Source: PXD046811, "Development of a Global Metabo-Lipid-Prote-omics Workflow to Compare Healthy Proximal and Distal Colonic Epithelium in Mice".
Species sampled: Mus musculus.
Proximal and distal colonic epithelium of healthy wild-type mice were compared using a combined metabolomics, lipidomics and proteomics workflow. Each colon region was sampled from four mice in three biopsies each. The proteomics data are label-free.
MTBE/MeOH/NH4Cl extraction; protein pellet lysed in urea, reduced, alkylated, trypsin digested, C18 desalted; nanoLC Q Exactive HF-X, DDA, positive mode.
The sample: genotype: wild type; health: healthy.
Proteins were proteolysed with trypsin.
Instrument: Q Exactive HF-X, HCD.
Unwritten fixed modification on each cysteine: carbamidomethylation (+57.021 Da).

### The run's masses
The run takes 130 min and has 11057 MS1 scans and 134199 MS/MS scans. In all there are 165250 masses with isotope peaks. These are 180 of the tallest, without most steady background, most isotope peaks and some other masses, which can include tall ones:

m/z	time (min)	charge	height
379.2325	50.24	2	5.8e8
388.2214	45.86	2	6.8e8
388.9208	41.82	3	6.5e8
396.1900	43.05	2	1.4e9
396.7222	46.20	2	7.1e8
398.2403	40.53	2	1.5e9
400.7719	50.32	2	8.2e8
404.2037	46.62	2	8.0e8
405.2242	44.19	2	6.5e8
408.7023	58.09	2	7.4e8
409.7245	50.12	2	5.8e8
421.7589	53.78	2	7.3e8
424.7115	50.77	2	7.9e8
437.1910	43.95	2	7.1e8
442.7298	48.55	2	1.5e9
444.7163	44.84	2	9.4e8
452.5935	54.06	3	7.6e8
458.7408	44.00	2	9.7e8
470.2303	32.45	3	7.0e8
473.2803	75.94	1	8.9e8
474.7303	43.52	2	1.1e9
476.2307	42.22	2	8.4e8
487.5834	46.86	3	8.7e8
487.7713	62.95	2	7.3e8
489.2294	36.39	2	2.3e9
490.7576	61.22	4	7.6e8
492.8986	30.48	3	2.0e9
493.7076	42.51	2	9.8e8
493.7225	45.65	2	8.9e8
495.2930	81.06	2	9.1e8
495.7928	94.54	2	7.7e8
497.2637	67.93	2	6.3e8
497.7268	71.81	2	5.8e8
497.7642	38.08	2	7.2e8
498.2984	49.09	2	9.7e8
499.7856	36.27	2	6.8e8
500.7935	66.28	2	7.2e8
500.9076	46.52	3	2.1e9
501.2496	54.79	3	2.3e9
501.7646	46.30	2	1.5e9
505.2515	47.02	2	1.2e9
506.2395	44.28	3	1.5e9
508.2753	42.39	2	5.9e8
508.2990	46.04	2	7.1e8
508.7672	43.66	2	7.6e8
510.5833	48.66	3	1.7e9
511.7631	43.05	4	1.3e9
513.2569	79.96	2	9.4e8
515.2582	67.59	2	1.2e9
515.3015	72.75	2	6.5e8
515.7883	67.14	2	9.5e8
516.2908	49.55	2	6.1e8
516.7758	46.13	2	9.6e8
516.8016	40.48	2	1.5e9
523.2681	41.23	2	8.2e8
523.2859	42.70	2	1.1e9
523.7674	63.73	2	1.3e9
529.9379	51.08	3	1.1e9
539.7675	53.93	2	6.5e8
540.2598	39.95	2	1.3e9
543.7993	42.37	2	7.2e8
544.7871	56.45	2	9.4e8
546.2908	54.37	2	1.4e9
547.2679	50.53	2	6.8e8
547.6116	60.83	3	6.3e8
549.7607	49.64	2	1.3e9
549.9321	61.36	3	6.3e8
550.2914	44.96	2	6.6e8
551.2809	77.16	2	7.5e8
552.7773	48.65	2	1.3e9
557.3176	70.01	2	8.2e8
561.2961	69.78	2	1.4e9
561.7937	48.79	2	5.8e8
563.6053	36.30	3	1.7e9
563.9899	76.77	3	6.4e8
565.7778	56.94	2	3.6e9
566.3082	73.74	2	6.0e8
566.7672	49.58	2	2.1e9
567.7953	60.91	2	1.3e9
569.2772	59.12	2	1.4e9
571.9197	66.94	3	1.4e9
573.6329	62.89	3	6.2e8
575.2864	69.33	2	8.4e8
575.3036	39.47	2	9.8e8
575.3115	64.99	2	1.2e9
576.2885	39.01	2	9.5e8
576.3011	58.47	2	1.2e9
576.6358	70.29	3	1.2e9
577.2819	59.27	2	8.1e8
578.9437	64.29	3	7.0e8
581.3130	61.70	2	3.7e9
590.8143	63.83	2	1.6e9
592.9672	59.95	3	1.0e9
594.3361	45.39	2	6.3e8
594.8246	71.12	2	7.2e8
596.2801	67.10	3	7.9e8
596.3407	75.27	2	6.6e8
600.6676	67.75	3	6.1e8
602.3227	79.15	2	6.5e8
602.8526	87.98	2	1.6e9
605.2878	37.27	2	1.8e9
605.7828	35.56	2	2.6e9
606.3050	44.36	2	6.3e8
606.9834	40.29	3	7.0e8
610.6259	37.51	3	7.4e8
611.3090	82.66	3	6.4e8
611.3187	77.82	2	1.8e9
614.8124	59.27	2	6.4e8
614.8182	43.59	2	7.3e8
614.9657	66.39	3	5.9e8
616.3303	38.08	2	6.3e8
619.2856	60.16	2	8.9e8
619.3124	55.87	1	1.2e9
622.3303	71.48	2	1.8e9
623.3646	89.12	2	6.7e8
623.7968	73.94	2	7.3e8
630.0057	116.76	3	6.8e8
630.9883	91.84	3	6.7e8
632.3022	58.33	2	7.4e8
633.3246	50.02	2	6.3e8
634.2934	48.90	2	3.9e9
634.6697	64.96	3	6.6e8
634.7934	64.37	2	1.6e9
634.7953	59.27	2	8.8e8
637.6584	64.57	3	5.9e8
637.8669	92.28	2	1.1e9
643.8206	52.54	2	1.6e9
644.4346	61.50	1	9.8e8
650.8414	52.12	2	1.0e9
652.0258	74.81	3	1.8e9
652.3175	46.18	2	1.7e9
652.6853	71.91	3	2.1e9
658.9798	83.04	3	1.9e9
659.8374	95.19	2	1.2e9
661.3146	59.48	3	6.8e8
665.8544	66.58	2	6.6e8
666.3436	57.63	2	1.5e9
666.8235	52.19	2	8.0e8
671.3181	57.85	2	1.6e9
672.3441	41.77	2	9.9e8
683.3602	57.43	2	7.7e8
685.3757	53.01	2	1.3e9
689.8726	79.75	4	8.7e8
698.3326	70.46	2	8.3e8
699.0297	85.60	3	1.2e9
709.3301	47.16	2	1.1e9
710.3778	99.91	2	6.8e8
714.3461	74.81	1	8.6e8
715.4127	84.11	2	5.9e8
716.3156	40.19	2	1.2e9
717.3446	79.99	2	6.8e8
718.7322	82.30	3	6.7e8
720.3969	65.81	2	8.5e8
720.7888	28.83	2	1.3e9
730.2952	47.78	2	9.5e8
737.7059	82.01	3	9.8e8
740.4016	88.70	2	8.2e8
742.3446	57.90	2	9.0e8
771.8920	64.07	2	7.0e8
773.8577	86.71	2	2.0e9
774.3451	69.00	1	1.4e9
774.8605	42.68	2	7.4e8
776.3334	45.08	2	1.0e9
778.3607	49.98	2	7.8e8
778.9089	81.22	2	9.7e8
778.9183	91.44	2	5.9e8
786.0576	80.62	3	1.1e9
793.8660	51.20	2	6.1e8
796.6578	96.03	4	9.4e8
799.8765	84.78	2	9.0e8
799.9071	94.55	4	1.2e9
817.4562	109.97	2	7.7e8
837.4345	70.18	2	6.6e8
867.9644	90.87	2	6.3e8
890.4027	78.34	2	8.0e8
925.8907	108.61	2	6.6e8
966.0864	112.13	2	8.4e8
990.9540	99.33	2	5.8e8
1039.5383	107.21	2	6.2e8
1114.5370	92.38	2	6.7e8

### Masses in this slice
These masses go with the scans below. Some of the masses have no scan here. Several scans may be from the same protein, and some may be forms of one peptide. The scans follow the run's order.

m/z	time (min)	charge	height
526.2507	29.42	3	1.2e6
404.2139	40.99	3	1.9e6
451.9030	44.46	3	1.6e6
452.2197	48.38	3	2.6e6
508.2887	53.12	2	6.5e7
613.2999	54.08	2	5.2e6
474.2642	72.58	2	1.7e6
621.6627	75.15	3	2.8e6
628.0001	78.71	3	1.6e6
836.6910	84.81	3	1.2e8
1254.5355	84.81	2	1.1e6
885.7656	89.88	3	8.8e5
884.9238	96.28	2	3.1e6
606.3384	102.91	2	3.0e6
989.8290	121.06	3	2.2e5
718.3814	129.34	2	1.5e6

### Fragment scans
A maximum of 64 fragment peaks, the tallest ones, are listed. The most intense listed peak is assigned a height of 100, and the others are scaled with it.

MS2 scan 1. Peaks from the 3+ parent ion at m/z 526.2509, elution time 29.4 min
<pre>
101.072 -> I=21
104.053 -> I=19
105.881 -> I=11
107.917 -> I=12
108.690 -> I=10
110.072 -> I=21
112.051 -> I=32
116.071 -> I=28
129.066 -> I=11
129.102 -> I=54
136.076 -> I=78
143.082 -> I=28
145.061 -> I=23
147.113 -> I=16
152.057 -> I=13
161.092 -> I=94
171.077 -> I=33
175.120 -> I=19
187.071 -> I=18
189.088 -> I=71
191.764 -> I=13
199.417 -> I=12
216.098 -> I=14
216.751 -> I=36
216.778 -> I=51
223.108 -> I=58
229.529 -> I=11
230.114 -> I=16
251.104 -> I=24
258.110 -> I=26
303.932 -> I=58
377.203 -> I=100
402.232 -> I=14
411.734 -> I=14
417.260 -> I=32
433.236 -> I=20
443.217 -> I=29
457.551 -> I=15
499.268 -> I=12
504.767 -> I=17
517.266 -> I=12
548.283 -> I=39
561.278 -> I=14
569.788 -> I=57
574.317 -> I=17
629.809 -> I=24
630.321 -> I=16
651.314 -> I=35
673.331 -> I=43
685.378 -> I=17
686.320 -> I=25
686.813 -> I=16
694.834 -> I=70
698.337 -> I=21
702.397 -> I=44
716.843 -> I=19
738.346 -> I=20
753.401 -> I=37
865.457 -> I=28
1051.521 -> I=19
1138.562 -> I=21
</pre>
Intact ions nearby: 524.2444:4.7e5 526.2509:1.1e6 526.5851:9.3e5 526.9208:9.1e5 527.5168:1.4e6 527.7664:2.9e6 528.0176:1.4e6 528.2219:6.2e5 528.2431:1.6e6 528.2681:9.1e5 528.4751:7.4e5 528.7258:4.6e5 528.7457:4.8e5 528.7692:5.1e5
Likeliest peptide: TSSYSGEYGGK[Carbamyl]GGKR, probability 0.70; else TSSYSGEYGGKGGK[Carbamyl]R, probability 0.10
The peaks do not settle the modification site.
From: Zymogen granule membrane protein 16 (Zg16, Q8K0C5), if the peptide is right
Marked peaks (first sequence): 161.092 a2 | 136.076 imm(Y) | 189.088 b2 | 694.834 y13(2+) | 223.108 internal-SY-CO | 569.788 y11(2+) | 702.397 y7 | 651.314 y12(2+) | 171.077 b2-H2O | 417.260 y4 | 865.457 y8 | 258.110 b3-H2O | 686.320 y13-NH3(2+) | 251.104 internal-SY | 145.061 internal-SG | 1138.562 y11 | 738.346 y14(2+) | 433.236 y8(2+) | 175.120 y1 | 1051.521 y10 | 187.071 internal-GE | 685.378 y7-NH3 | 561.278 y11-NH3(2+) | 517.266 y10-H2O(2+)

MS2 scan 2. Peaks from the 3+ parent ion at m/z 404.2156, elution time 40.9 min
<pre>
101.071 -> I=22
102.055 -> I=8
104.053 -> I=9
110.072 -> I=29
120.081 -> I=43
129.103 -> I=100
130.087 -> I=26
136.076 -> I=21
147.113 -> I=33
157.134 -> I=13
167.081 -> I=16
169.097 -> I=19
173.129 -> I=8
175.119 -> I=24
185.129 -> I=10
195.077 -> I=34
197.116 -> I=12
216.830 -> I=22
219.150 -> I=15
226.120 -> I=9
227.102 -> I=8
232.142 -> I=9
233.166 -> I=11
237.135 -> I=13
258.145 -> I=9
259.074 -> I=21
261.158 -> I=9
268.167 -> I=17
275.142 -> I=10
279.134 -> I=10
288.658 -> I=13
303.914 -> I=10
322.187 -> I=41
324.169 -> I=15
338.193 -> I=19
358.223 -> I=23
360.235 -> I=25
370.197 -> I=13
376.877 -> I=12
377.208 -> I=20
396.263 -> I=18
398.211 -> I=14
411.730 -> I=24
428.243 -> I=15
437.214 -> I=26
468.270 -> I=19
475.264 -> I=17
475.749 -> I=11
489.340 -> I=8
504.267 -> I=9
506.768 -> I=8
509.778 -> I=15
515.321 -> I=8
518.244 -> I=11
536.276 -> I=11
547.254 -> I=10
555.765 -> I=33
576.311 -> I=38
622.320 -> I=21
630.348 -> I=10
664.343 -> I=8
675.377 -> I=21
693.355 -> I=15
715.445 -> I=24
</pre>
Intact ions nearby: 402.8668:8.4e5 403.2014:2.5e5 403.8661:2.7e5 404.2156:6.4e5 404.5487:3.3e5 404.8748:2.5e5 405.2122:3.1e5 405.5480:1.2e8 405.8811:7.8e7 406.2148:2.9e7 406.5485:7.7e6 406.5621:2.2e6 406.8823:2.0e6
Likeliest peptide: QM[Oxidation]IFVTDKGR, probability 0.99
From: Zymogen granule membrane protein 16 (Zg16, Q8K0C5)
Marked peaks: 120.081 imm(F) | 576.311 y5 | 360.235 y3 | 411.730 y7(2+) | 175.119 y1 | 101.071 a1 | 259.074 b2-NH3 | 675.377 y6 | 468.270 y8(2+) | 338.193 y6(2+) | 475.264 y4 | 398.211 p-H2O(3+) | 288.658 y5(2+) | 518.244 b4-H2O | 232.142 y2 | 104.053 imm(M)

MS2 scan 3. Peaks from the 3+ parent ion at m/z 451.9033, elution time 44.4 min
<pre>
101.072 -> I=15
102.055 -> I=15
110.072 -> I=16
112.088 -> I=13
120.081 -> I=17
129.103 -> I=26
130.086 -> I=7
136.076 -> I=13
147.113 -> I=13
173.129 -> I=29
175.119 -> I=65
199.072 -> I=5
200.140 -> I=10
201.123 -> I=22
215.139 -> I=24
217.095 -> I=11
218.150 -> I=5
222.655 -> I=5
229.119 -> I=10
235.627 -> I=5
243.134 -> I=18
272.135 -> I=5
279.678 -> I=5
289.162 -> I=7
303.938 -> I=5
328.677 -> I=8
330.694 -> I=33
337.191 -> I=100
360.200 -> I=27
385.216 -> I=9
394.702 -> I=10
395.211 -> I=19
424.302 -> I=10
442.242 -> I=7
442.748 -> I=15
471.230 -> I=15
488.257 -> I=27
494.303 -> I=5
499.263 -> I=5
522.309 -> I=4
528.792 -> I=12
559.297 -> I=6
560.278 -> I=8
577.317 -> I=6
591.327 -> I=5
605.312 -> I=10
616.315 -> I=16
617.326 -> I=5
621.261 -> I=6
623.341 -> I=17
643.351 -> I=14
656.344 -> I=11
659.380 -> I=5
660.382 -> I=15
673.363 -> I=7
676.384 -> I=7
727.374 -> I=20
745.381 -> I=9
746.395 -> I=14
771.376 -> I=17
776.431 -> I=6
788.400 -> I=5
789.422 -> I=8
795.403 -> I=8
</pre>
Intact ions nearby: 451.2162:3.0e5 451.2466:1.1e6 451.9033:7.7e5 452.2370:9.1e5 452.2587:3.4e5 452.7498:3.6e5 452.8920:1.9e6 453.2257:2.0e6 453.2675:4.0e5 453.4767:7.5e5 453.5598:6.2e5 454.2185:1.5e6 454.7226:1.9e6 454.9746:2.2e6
Likeliest peptide: KVFFSEGAQANR, probability 0.99
From: Methylcrotonoyl-CoA carboxylase subunit alpha, mitochondrial (Mccc1, Q99MR8)
Marked peaks: 175.119 y1 | 360.200 y3 | 488.257 y4 | 120.081 imm(F) | 616.315 y6 | 102.055 imm(E) | 471.230 y4-NH3 | 101.072 imm(Q) | 112.088 imm(R-NH3) | 795.403 b7 | 289.162 y2 | 559.297 y5 | 591.327 b5-H2O | 272.135 y2-NH3 | 522.309 b4

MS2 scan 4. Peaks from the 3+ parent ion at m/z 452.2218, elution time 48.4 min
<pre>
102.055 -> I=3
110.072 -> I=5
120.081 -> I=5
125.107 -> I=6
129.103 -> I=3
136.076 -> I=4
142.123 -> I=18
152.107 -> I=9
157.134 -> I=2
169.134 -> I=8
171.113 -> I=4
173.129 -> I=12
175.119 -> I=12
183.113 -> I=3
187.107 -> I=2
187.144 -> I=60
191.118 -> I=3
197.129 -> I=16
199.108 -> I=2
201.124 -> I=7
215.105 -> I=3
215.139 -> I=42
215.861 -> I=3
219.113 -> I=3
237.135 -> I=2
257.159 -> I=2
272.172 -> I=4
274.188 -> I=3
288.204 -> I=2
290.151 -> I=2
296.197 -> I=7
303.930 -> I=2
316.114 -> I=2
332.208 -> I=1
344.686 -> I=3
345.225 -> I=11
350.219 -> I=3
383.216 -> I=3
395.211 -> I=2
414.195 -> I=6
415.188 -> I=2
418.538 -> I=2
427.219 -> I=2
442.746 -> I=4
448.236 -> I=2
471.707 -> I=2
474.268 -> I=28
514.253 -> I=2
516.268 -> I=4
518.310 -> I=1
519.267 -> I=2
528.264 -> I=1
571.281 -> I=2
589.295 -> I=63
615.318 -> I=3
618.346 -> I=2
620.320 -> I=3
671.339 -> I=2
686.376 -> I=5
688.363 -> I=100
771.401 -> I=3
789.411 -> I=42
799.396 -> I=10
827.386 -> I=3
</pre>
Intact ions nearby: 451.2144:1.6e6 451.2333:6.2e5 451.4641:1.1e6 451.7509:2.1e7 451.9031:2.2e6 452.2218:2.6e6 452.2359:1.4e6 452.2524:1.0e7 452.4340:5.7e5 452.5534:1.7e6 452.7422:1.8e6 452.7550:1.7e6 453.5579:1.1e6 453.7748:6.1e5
Likeliest peptide: TPTLDPDTMHAR, probability 0.90
From: Tripartite motif-containing protein 14 (Trim14, Q8BVW3)
Marked peaks: 175.119 y1 | 414.195 y7(2+) | 110.072 imm(H) | 171.113 a2 | 827.386 y7 | 383.216 y3 | 418.538 y11(3+) | 199.108 b2 | 471.707 y8(2+) | 514.253 y4 | 528.264 b5
Likely co-fragmented peptide: HVLPASETACLR/3 at m/z 451.90, with 237.135 b2 | 288.204 y2 | 350.219 b3 | 448.236 y3 | 518.310 b5 | 620.320 y5

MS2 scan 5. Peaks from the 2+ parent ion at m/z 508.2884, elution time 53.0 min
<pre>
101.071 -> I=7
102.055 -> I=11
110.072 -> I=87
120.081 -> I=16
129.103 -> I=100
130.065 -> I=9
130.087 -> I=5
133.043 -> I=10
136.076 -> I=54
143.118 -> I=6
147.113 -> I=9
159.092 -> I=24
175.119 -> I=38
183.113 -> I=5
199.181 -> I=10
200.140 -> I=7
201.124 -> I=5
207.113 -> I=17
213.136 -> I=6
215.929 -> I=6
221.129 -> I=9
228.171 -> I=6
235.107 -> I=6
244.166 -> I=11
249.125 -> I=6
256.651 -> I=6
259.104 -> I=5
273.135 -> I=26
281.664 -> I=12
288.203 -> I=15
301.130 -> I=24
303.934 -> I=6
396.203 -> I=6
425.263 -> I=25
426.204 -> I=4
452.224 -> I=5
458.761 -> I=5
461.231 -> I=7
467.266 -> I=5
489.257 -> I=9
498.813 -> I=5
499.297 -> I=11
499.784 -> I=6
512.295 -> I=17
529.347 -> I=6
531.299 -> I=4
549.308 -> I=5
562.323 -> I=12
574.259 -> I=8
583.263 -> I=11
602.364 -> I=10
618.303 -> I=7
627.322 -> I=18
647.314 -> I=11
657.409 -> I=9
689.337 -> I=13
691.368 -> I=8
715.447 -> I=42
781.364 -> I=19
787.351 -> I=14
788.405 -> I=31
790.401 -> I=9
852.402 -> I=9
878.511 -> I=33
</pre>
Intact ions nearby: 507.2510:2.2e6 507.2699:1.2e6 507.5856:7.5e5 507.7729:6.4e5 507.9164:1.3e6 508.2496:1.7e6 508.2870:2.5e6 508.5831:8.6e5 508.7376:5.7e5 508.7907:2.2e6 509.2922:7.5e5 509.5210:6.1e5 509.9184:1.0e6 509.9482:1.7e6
Likeliest peptide: HYLNLVTR, probability 0.99
From: Peptide YY (Pyy, Q9EPS2)
Marked peaks: 110.072 imm(H) | 136.076 imm(Y) | 715.447 y6 | 175.119 y1 | 878.511 y7 | 273.135 a2 | 301.130 b2 | 602.364 y5 | 396.203 b3-H2O

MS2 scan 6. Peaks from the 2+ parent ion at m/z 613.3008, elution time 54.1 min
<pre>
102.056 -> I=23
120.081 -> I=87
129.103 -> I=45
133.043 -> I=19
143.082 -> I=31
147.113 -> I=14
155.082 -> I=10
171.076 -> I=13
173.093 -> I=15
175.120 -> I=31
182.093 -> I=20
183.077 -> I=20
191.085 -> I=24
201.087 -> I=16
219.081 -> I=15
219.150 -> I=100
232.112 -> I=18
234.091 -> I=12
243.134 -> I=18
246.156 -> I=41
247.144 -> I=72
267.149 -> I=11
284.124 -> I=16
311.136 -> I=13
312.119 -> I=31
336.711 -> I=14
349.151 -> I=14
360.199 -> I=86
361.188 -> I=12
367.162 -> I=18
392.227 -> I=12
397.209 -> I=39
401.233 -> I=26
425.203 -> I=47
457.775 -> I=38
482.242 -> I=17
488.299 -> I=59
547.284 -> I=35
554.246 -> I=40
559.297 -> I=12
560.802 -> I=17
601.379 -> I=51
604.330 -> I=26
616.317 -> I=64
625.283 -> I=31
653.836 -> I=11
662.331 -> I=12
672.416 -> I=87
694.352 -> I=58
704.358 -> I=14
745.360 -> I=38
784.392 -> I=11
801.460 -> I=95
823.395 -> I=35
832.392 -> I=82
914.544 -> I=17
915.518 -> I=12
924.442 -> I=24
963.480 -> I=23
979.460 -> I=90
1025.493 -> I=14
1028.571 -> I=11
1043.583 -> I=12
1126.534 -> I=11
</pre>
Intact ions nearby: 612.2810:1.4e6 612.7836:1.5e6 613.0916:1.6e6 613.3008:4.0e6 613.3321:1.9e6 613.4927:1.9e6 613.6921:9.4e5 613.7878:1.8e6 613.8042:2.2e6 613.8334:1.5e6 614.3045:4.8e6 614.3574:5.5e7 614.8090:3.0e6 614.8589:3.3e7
Against scan 3, the neutral mass is about 128.10 Da lighter. The peaks in common include scan 3's y1, y3, y5 and y6.
Likeliest peptide: VFFSEGAQANR, probability 0.99
From: Methylcrotonoyl-CoA carboxylase subunit alpha, mitochondrial (Mccc1, Q99MR8)
Marked peaks: 219.150 a2 | 979.460 y9 | 120.081 imm(F) | 360.199 y3 | 832.392 y8 | 247.144 b2 | 616.317 y6 | 745.360 y7 | 175.120 y1 | 102.056 imm(E) | 559.297 y5 | 1126.534 y10
Likely co-fragmented peptide: EATTEFSVDAR/2 at m/z 613.29, with 201.087 b2 | 246.156 y2 | 547.284 y5 | 694.352 y6 | 823.395 y7 | 924.442 y8 | 1025.493 y9

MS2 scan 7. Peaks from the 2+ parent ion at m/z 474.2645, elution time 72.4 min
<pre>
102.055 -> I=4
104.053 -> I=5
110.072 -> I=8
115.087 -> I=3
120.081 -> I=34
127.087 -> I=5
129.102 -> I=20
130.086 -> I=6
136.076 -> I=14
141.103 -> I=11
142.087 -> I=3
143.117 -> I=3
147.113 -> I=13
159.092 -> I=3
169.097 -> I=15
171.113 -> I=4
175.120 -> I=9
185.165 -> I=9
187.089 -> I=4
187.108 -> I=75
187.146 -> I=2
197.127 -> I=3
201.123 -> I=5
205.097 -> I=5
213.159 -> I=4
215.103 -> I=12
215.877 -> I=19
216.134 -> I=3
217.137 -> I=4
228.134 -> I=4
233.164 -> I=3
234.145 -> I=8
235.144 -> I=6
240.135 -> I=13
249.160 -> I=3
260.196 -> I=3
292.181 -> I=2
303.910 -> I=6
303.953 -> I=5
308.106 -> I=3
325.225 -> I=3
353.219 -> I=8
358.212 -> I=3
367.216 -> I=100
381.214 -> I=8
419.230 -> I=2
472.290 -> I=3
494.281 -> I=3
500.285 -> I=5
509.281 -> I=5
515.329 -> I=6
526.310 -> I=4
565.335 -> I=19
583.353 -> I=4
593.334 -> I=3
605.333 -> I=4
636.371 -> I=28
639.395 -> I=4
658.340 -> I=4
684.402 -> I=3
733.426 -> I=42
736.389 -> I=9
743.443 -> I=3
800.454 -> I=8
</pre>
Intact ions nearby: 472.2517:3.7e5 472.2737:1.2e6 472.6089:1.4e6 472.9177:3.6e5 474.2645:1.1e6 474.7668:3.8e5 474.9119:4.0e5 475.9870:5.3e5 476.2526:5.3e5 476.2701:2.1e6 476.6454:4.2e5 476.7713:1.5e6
Likeliest peptide: DVPAALFSK, probability 0.99
From: Peptide YY (Pyy, Q9EPS2)
Marked peaks: 367.216 y7(2+) | 187.108 a2 | 733.426 y7 | 120.081 imm(F) | 636.371 y6 | 129.102 y1-H2O | 565.335 y5 | 169.097 internal-PA | 147.113 y1 | 240.135 internal-PAA | 215.103 b2 | 141.103 internal-PA-CO | 353.219 internal-PAAL | 381.214 y3 | 234.145 y2 | 130.086 y1-NH3 | 500.285 internal-PAALF | 216.134 y2-H2O | 358.212 y7-H2O(2+) | 197.127 internal-VP | 419.230 internal-ALFS

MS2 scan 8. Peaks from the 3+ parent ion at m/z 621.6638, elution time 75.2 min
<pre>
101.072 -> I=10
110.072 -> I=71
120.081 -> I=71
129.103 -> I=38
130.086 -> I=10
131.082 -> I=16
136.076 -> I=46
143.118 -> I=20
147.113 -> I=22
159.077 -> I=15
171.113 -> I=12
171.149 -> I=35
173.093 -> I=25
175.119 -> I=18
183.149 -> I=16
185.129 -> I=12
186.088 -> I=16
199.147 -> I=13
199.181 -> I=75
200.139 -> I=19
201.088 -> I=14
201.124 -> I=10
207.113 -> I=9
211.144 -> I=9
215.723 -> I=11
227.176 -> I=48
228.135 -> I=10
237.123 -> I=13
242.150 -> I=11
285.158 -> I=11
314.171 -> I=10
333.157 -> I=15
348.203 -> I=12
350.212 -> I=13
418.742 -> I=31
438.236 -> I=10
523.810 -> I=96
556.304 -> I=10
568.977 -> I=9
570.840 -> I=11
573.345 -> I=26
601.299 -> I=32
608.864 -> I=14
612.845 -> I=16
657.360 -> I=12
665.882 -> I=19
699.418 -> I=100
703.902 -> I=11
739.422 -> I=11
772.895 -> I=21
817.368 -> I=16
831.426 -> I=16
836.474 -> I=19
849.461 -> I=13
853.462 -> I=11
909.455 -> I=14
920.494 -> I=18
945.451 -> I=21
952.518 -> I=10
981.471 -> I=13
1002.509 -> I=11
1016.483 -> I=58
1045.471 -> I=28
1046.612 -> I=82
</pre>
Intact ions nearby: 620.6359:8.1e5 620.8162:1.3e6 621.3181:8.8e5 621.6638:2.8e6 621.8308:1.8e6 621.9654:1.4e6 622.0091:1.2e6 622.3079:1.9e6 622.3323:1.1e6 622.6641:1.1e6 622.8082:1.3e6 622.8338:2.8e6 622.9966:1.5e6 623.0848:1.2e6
Likeliest peptide: ASGT[Dehydrated]SFNAVPLHPNTVLR, probability 0.40; else ASGTS[Dehydrated]FNAVPLHPNTVLR, probability 0.40
The peaks do not settle the modification site.
From: Zymogen granule membrane protein 16 (Zg16, Q8K0C5)
Marked peaks (first sequence): 699.418 y6 | 523.810 y9(2+) | 1046.612 y9 | 120.081 imm(F) | 110.072 imm(H) | 418.742 y7(2+) | 573.345 y10(2+) | 143.118 internal-AV-CO | 665.882 y12(2+) | 836.474 y7 | 175.119 y1 | 186.088 internal-NA | 183.149 internal-PL-CO | 131.082 a2 | 159.077 b2 | 333.157 internal-FNA | 608.864 y11(2+) | 350.212 y6(2+) | 171.113 internal-AV | 348.203 internal-PLH | 739.422 y13(2+) | 285.158 internal-NAV | 201.124 internal-TV | 211.144 internal-PL | 568.977 y16(3+)

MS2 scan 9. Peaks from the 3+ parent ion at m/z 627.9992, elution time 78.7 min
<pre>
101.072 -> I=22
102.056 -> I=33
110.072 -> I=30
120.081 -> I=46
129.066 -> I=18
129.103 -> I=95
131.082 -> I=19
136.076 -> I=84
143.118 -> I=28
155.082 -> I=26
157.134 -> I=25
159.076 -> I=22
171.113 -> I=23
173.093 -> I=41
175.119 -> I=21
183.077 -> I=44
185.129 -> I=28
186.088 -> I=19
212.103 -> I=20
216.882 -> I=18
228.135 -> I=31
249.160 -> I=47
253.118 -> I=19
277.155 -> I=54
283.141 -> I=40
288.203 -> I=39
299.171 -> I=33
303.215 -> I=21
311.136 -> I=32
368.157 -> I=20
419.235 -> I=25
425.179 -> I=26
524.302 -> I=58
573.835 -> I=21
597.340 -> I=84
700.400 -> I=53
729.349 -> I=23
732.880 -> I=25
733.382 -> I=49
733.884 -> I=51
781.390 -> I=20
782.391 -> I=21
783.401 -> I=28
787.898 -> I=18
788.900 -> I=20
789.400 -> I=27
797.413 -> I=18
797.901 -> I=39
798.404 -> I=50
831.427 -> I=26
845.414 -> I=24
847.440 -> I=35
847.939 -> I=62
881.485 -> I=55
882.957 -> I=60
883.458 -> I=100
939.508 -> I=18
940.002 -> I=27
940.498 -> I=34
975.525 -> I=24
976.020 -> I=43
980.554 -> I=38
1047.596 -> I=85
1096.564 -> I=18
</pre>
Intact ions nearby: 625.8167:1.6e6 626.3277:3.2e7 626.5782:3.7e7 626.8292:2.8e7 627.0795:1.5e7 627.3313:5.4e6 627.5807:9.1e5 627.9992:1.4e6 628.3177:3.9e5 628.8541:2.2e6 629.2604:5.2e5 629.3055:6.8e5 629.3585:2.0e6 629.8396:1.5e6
Likeliest peptide: ASGTSFNAVPLHPN[Deamidated]TVLR, probability 0.75
From: Zymogen granule membrane protein 16 (Zg16, Q8K0C5), if the peptide is right
Marked peaks: 1047.596 y9 | 524.302 y9(2+) | 700.400 y6 | 798.404 b16(2+) isotope | 120.081 imm(F) | 797.901 b16(2+) | 288.203 y2 | 110.072 imm(H) | 419.235 y7(2+) | 159.076 b2 | 573.835 y10(2+) | 175.119 y1 | 131.082 a2

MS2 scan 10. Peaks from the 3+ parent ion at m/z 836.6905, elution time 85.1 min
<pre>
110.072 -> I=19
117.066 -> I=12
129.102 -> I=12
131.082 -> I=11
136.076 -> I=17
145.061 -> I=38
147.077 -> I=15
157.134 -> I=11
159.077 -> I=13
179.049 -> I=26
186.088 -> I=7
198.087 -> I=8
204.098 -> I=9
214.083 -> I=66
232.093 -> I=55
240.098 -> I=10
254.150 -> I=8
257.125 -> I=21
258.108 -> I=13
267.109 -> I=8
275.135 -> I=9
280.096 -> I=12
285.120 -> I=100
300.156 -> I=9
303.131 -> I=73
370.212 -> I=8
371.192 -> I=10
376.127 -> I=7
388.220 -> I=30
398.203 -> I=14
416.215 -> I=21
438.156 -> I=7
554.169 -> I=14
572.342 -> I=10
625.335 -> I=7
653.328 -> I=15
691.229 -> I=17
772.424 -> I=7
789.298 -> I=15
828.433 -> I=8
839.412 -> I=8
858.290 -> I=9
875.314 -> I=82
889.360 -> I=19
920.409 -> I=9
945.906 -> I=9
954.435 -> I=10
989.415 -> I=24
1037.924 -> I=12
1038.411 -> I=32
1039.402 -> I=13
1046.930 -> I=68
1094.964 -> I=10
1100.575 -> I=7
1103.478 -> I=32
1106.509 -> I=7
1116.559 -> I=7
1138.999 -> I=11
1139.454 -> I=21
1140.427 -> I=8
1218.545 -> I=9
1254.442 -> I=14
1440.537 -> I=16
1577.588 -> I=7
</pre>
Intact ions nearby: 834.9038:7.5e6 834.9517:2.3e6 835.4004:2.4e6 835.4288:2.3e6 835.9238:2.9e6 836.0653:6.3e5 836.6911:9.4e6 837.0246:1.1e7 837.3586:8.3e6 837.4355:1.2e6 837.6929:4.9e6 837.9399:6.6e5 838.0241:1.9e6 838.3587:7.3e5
Likeliest peptide: SGSAIDSISLHWDTYPSHCNTC, probability 0.99
From: Zymogen granule membrane protein 16 (Zg16, Q8K0C5)
Marked peaks: 285.120 b4-H2O | 875.314 y7 | 303.131 b4 | 1046.930 y17(2+) | 214.083 b3-H2O | 232.093 b3 | 145.061 b2 | 1103.478 y18(2+) | 1038.411 y17-NH3(2+) | 388.220 a5 | 179.049 y1 | 989.415 y16(2+) | 416.215 b5 | 110.072 imm(H) | 889.360 y14(2+) | 136.076 imm(Y) | 691.229 y5 | 1440.537 y11 | 789.298 y12(2+) | 554.169 y4 | 398.203 b5-H2O | 1254.442 y10 | 159.077 internal-SA | 117.066 a2 | 280.096 y2 | 1037.924 y17-H2O(2+) | 1138.999 y19(2+) | 131.082 internal-SA-CO | 1094.964 y18-NH3(2+) | 204.098 a3 | 275.135 a4 | 300.156 internal-AID | 858.290 y7-NH3 | 945.906 y15(2+) | 1577.588 y12 | 376.127 y3-H2O | 438.156 y7(2+)

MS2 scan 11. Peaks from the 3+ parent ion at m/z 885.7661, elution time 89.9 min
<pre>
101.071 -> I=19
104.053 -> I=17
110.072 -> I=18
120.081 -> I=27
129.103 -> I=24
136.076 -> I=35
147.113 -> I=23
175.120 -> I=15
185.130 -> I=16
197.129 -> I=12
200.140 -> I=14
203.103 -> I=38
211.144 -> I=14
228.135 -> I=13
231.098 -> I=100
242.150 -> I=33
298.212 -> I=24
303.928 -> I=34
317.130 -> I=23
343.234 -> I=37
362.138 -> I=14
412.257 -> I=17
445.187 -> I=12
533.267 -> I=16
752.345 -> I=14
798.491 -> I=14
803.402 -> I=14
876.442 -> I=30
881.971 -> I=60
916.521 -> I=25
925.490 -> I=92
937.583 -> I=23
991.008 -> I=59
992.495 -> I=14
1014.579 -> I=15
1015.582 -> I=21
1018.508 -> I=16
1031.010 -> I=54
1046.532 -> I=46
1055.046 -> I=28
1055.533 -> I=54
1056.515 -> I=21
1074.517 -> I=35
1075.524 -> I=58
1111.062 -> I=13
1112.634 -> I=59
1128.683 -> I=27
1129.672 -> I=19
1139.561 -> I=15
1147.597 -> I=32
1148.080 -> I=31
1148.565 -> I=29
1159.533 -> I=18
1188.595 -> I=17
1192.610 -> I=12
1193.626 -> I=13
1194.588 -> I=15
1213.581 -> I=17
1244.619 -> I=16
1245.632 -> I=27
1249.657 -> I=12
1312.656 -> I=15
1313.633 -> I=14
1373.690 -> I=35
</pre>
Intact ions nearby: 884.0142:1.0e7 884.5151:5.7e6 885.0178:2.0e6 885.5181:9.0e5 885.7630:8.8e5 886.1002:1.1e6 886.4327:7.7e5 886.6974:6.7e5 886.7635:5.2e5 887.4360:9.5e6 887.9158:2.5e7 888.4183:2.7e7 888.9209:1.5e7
Likeliest peptide: TEMGQQMSPSELSHPVPLSFEPVK, probability 0.90
From: Tripartite motif-containing protein 14 (Trim14, Q8BVW3)
Marked peaks: 231.098 b2 | 925.490 y17(2+) | 881.971 y16(2+) | 991.008 y18(2+) | 1112.634 y10 | 1046.532 y19-NH3(2+) | 203.103 a2 | 343.234 y3 | 1055.046 y19(2+) | 120.081 imm(F) | 916.521 y8 | 129.103 y1-H2O | 147.113 y1 | 317.130 internal-MGQ | 1015.582 y9 | 101.071 imm(Q) | 110.072 imm(H) | 104.053 imm(M) | 211.144 internal-PL | 362.138 b3 | 445.187 internal-MGQQ | 197.129 internal-PV

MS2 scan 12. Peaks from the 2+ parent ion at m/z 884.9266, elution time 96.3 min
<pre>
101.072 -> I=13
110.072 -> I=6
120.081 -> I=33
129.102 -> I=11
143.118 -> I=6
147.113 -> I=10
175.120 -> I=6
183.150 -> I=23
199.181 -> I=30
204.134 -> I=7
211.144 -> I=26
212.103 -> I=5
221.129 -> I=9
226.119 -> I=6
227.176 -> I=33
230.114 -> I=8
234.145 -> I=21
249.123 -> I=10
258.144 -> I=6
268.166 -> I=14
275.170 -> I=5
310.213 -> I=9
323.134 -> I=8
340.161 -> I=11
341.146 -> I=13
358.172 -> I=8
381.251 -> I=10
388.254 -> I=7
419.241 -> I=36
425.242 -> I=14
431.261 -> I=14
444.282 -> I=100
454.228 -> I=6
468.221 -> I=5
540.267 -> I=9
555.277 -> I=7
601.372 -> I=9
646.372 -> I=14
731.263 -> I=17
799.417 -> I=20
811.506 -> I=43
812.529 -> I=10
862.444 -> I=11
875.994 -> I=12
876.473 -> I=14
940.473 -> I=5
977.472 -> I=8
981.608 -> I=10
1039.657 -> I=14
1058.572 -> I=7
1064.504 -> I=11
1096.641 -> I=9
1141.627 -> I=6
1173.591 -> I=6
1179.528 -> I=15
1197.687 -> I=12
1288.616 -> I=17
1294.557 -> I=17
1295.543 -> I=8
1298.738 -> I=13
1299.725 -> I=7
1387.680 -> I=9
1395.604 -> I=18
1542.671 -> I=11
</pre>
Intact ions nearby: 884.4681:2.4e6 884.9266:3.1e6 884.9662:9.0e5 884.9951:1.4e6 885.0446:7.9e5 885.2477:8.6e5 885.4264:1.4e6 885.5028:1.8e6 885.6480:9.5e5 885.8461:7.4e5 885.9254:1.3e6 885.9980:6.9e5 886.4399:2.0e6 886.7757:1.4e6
Likeliest peptide: LLFTDDSDSENLPFR, probability 0.99
From: Peptide YY (Pyy, Q9EPS2)
Marked peaks: 419.241 y3 | 227.176 b2 | 120.081 imm(F) | 199.181 a2 | 1395.604 y12 | 1294.557 y11 | 1179.528 y10 | 646.372 y5 | 1542.671 y13 | 1064.504 y9 | 862.444 y7 | 977.472 y8 | 175.120 y1 | 454.228 internal-ENLP

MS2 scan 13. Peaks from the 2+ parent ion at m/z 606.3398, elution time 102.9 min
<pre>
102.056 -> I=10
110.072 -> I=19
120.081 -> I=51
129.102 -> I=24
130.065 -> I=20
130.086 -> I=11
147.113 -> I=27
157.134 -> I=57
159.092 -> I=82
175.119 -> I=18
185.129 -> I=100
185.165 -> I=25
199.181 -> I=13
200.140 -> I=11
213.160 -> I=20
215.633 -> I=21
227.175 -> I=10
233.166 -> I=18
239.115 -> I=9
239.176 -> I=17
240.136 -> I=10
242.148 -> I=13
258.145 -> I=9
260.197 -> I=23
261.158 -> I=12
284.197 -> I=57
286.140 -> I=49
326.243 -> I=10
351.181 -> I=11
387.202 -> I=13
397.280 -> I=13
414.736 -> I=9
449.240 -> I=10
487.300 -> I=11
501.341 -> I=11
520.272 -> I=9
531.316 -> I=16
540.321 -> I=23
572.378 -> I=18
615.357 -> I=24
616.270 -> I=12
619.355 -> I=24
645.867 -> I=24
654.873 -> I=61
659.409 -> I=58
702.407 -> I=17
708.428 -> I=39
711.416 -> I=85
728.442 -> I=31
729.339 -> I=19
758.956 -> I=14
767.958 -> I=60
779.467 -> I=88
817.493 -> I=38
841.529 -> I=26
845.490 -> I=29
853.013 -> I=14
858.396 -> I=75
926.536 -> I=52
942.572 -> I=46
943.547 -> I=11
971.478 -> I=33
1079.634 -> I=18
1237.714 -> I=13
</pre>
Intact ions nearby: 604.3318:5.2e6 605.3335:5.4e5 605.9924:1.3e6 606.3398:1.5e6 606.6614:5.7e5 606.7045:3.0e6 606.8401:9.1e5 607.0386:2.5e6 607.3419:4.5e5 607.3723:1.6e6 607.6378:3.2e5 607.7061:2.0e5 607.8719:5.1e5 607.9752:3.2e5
Likeliest peptide: GDLFASTFLIK, probability 0.99
From: Rabankyrin-5 (Ankfy1, Q810B6)
Marked peaks: 779.467 y7 | 926.536 y8 | 120.081 imm(F) | 286.140 b3 | 708.428 y6 | 147.113 y1 | 129.102 y1-H2O | 260.197 y2 | 130.086 y1-NH3 | 258.145 a3
Likely co-fragmented peptide: LAVLLAGTHTLLQQALR/3 at m/z 606.70, with 175.119 y1 | 185.129 b2 | 284.197 b3 | 397.280 b4 | 487.300 y4 | 615.357 y5 | 728.442 y6 | 841.529 y7 | 942.572 y8 | 1079.634 y9

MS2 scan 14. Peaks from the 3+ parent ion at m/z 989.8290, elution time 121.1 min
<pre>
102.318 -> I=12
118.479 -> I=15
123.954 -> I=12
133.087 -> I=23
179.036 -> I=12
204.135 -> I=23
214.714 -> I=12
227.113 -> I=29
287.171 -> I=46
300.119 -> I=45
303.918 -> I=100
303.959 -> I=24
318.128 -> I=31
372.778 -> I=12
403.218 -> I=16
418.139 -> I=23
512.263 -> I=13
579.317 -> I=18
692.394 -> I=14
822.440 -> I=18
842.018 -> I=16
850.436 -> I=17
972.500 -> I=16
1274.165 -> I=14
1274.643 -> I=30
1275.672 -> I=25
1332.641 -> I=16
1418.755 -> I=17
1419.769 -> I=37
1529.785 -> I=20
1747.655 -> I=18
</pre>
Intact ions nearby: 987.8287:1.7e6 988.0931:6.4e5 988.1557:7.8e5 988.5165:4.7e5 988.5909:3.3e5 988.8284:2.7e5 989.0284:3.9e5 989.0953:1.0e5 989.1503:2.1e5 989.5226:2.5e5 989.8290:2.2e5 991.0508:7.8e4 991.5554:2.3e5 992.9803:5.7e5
Likeliest peptide: none found

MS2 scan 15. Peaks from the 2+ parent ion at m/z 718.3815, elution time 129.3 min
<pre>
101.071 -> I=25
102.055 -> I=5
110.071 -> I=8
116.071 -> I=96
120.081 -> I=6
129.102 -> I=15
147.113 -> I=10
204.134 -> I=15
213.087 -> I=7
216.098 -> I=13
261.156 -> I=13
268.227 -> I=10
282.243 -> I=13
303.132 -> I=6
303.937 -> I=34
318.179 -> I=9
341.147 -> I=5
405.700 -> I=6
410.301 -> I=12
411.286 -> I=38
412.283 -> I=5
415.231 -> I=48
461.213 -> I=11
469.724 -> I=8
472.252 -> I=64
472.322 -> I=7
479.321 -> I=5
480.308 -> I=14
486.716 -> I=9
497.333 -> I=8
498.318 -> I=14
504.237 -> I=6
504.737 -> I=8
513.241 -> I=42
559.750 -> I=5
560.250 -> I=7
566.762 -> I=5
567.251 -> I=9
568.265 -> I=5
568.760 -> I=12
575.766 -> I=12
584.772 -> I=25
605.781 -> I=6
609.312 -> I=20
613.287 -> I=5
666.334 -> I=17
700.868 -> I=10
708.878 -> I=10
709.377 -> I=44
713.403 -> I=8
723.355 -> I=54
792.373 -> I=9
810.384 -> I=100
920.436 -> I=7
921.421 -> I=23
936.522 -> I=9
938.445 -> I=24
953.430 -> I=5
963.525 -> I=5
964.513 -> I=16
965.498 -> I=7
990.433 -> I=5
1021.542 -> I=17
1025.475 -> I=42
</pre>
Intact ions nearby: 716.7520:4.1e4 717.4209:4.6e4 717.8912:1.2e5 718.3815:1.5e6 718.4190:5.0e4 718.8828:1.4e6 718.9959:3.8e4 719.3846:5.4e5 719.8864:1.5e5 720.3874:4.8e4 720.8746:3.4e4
Likeliest peptide: ARTPGPAPLCPGGGK, probability 0.90
From: Nectin-3 (Nectin3, Q9JLB9)
Marked peaks: 415.231 y5 | 709.377 p-H2O(2+) | 204.134 y2 | 129.102 y1-H2O | 261.156 y3 | 147.113 y1 | 318.179 y4

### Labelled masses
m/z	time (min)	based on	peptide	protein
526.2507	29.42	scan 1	TSSYSGEYGGK[Carbamyl]GGKR (uncertain)	Zg16, if the peptide is right
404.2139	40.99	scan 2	QM[Oxidation]IFVTDKGR	Zg16
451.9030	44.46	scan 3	KVFFSEGAQANR	Mccc1
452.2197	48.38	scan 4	TPTLDPDTMHAR	Trim14
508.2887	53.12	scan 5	HYLNLVTR	Pyy
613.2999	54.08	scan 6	VFFSEGAQANR	Mccc1
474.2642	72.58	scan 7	DVPAALFSK	Pyy
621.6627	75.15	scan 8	ASGT[Dehydrated]SFNAVPLHPNTVLR (site uncertain)	Zg16
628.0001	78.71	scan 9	ASGTSFNAVPLHPN[Deamidated]TVLR (uncertain)	Zg16, if the peptide is right
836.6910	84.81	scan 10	SGSAIDSISLHWDTYPSHCNTC	Zg16
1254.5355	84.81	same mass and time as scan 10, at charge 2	SGSAIDSISLHWDTYPSHCNTC	Zg16
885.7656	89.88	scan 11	TEMGQQMSPSELSHPVPLSFEPVK	Trim14
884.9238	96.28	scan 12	LLFTDDSDSENLPFR	Pyy
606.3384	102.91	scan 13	GDLFASTFLIK	Ankfy1
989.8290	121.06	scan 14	unassigned	-
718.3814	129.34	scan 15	ARTPGPAPLCPGGGK	Nectin3

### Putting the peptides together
- Scans 2, 8 and 10: 3 peptides of Zymogen granule membrane protein 16 (Zg16, Q8K0C5). These scans cover residues 107-116, 123-140 and 146-167 of its 167 residues. Scans 1 and 9 may belong here too.
- Scans 3 and 6: 2 peptides of Methylcrotonoyl-CoA carboxylase subunit alpha, mitochondrial (Mccc1, Q99MR8). These scans cover residues 692-703 of its 717 residues.
- Scans 4 and 11: 2 peptides of Tripartite motif-containing protein 14 (Trim14, Q8BVW3). These scans cover residues 184-207 and 266-277 of its 440 residues.
- Scans 5, 7 and 12: 3 peptides of Peptide YY (Pyy, Q9EPS2). These scans cover residues 54-61 and 68-91 of its 98 residues.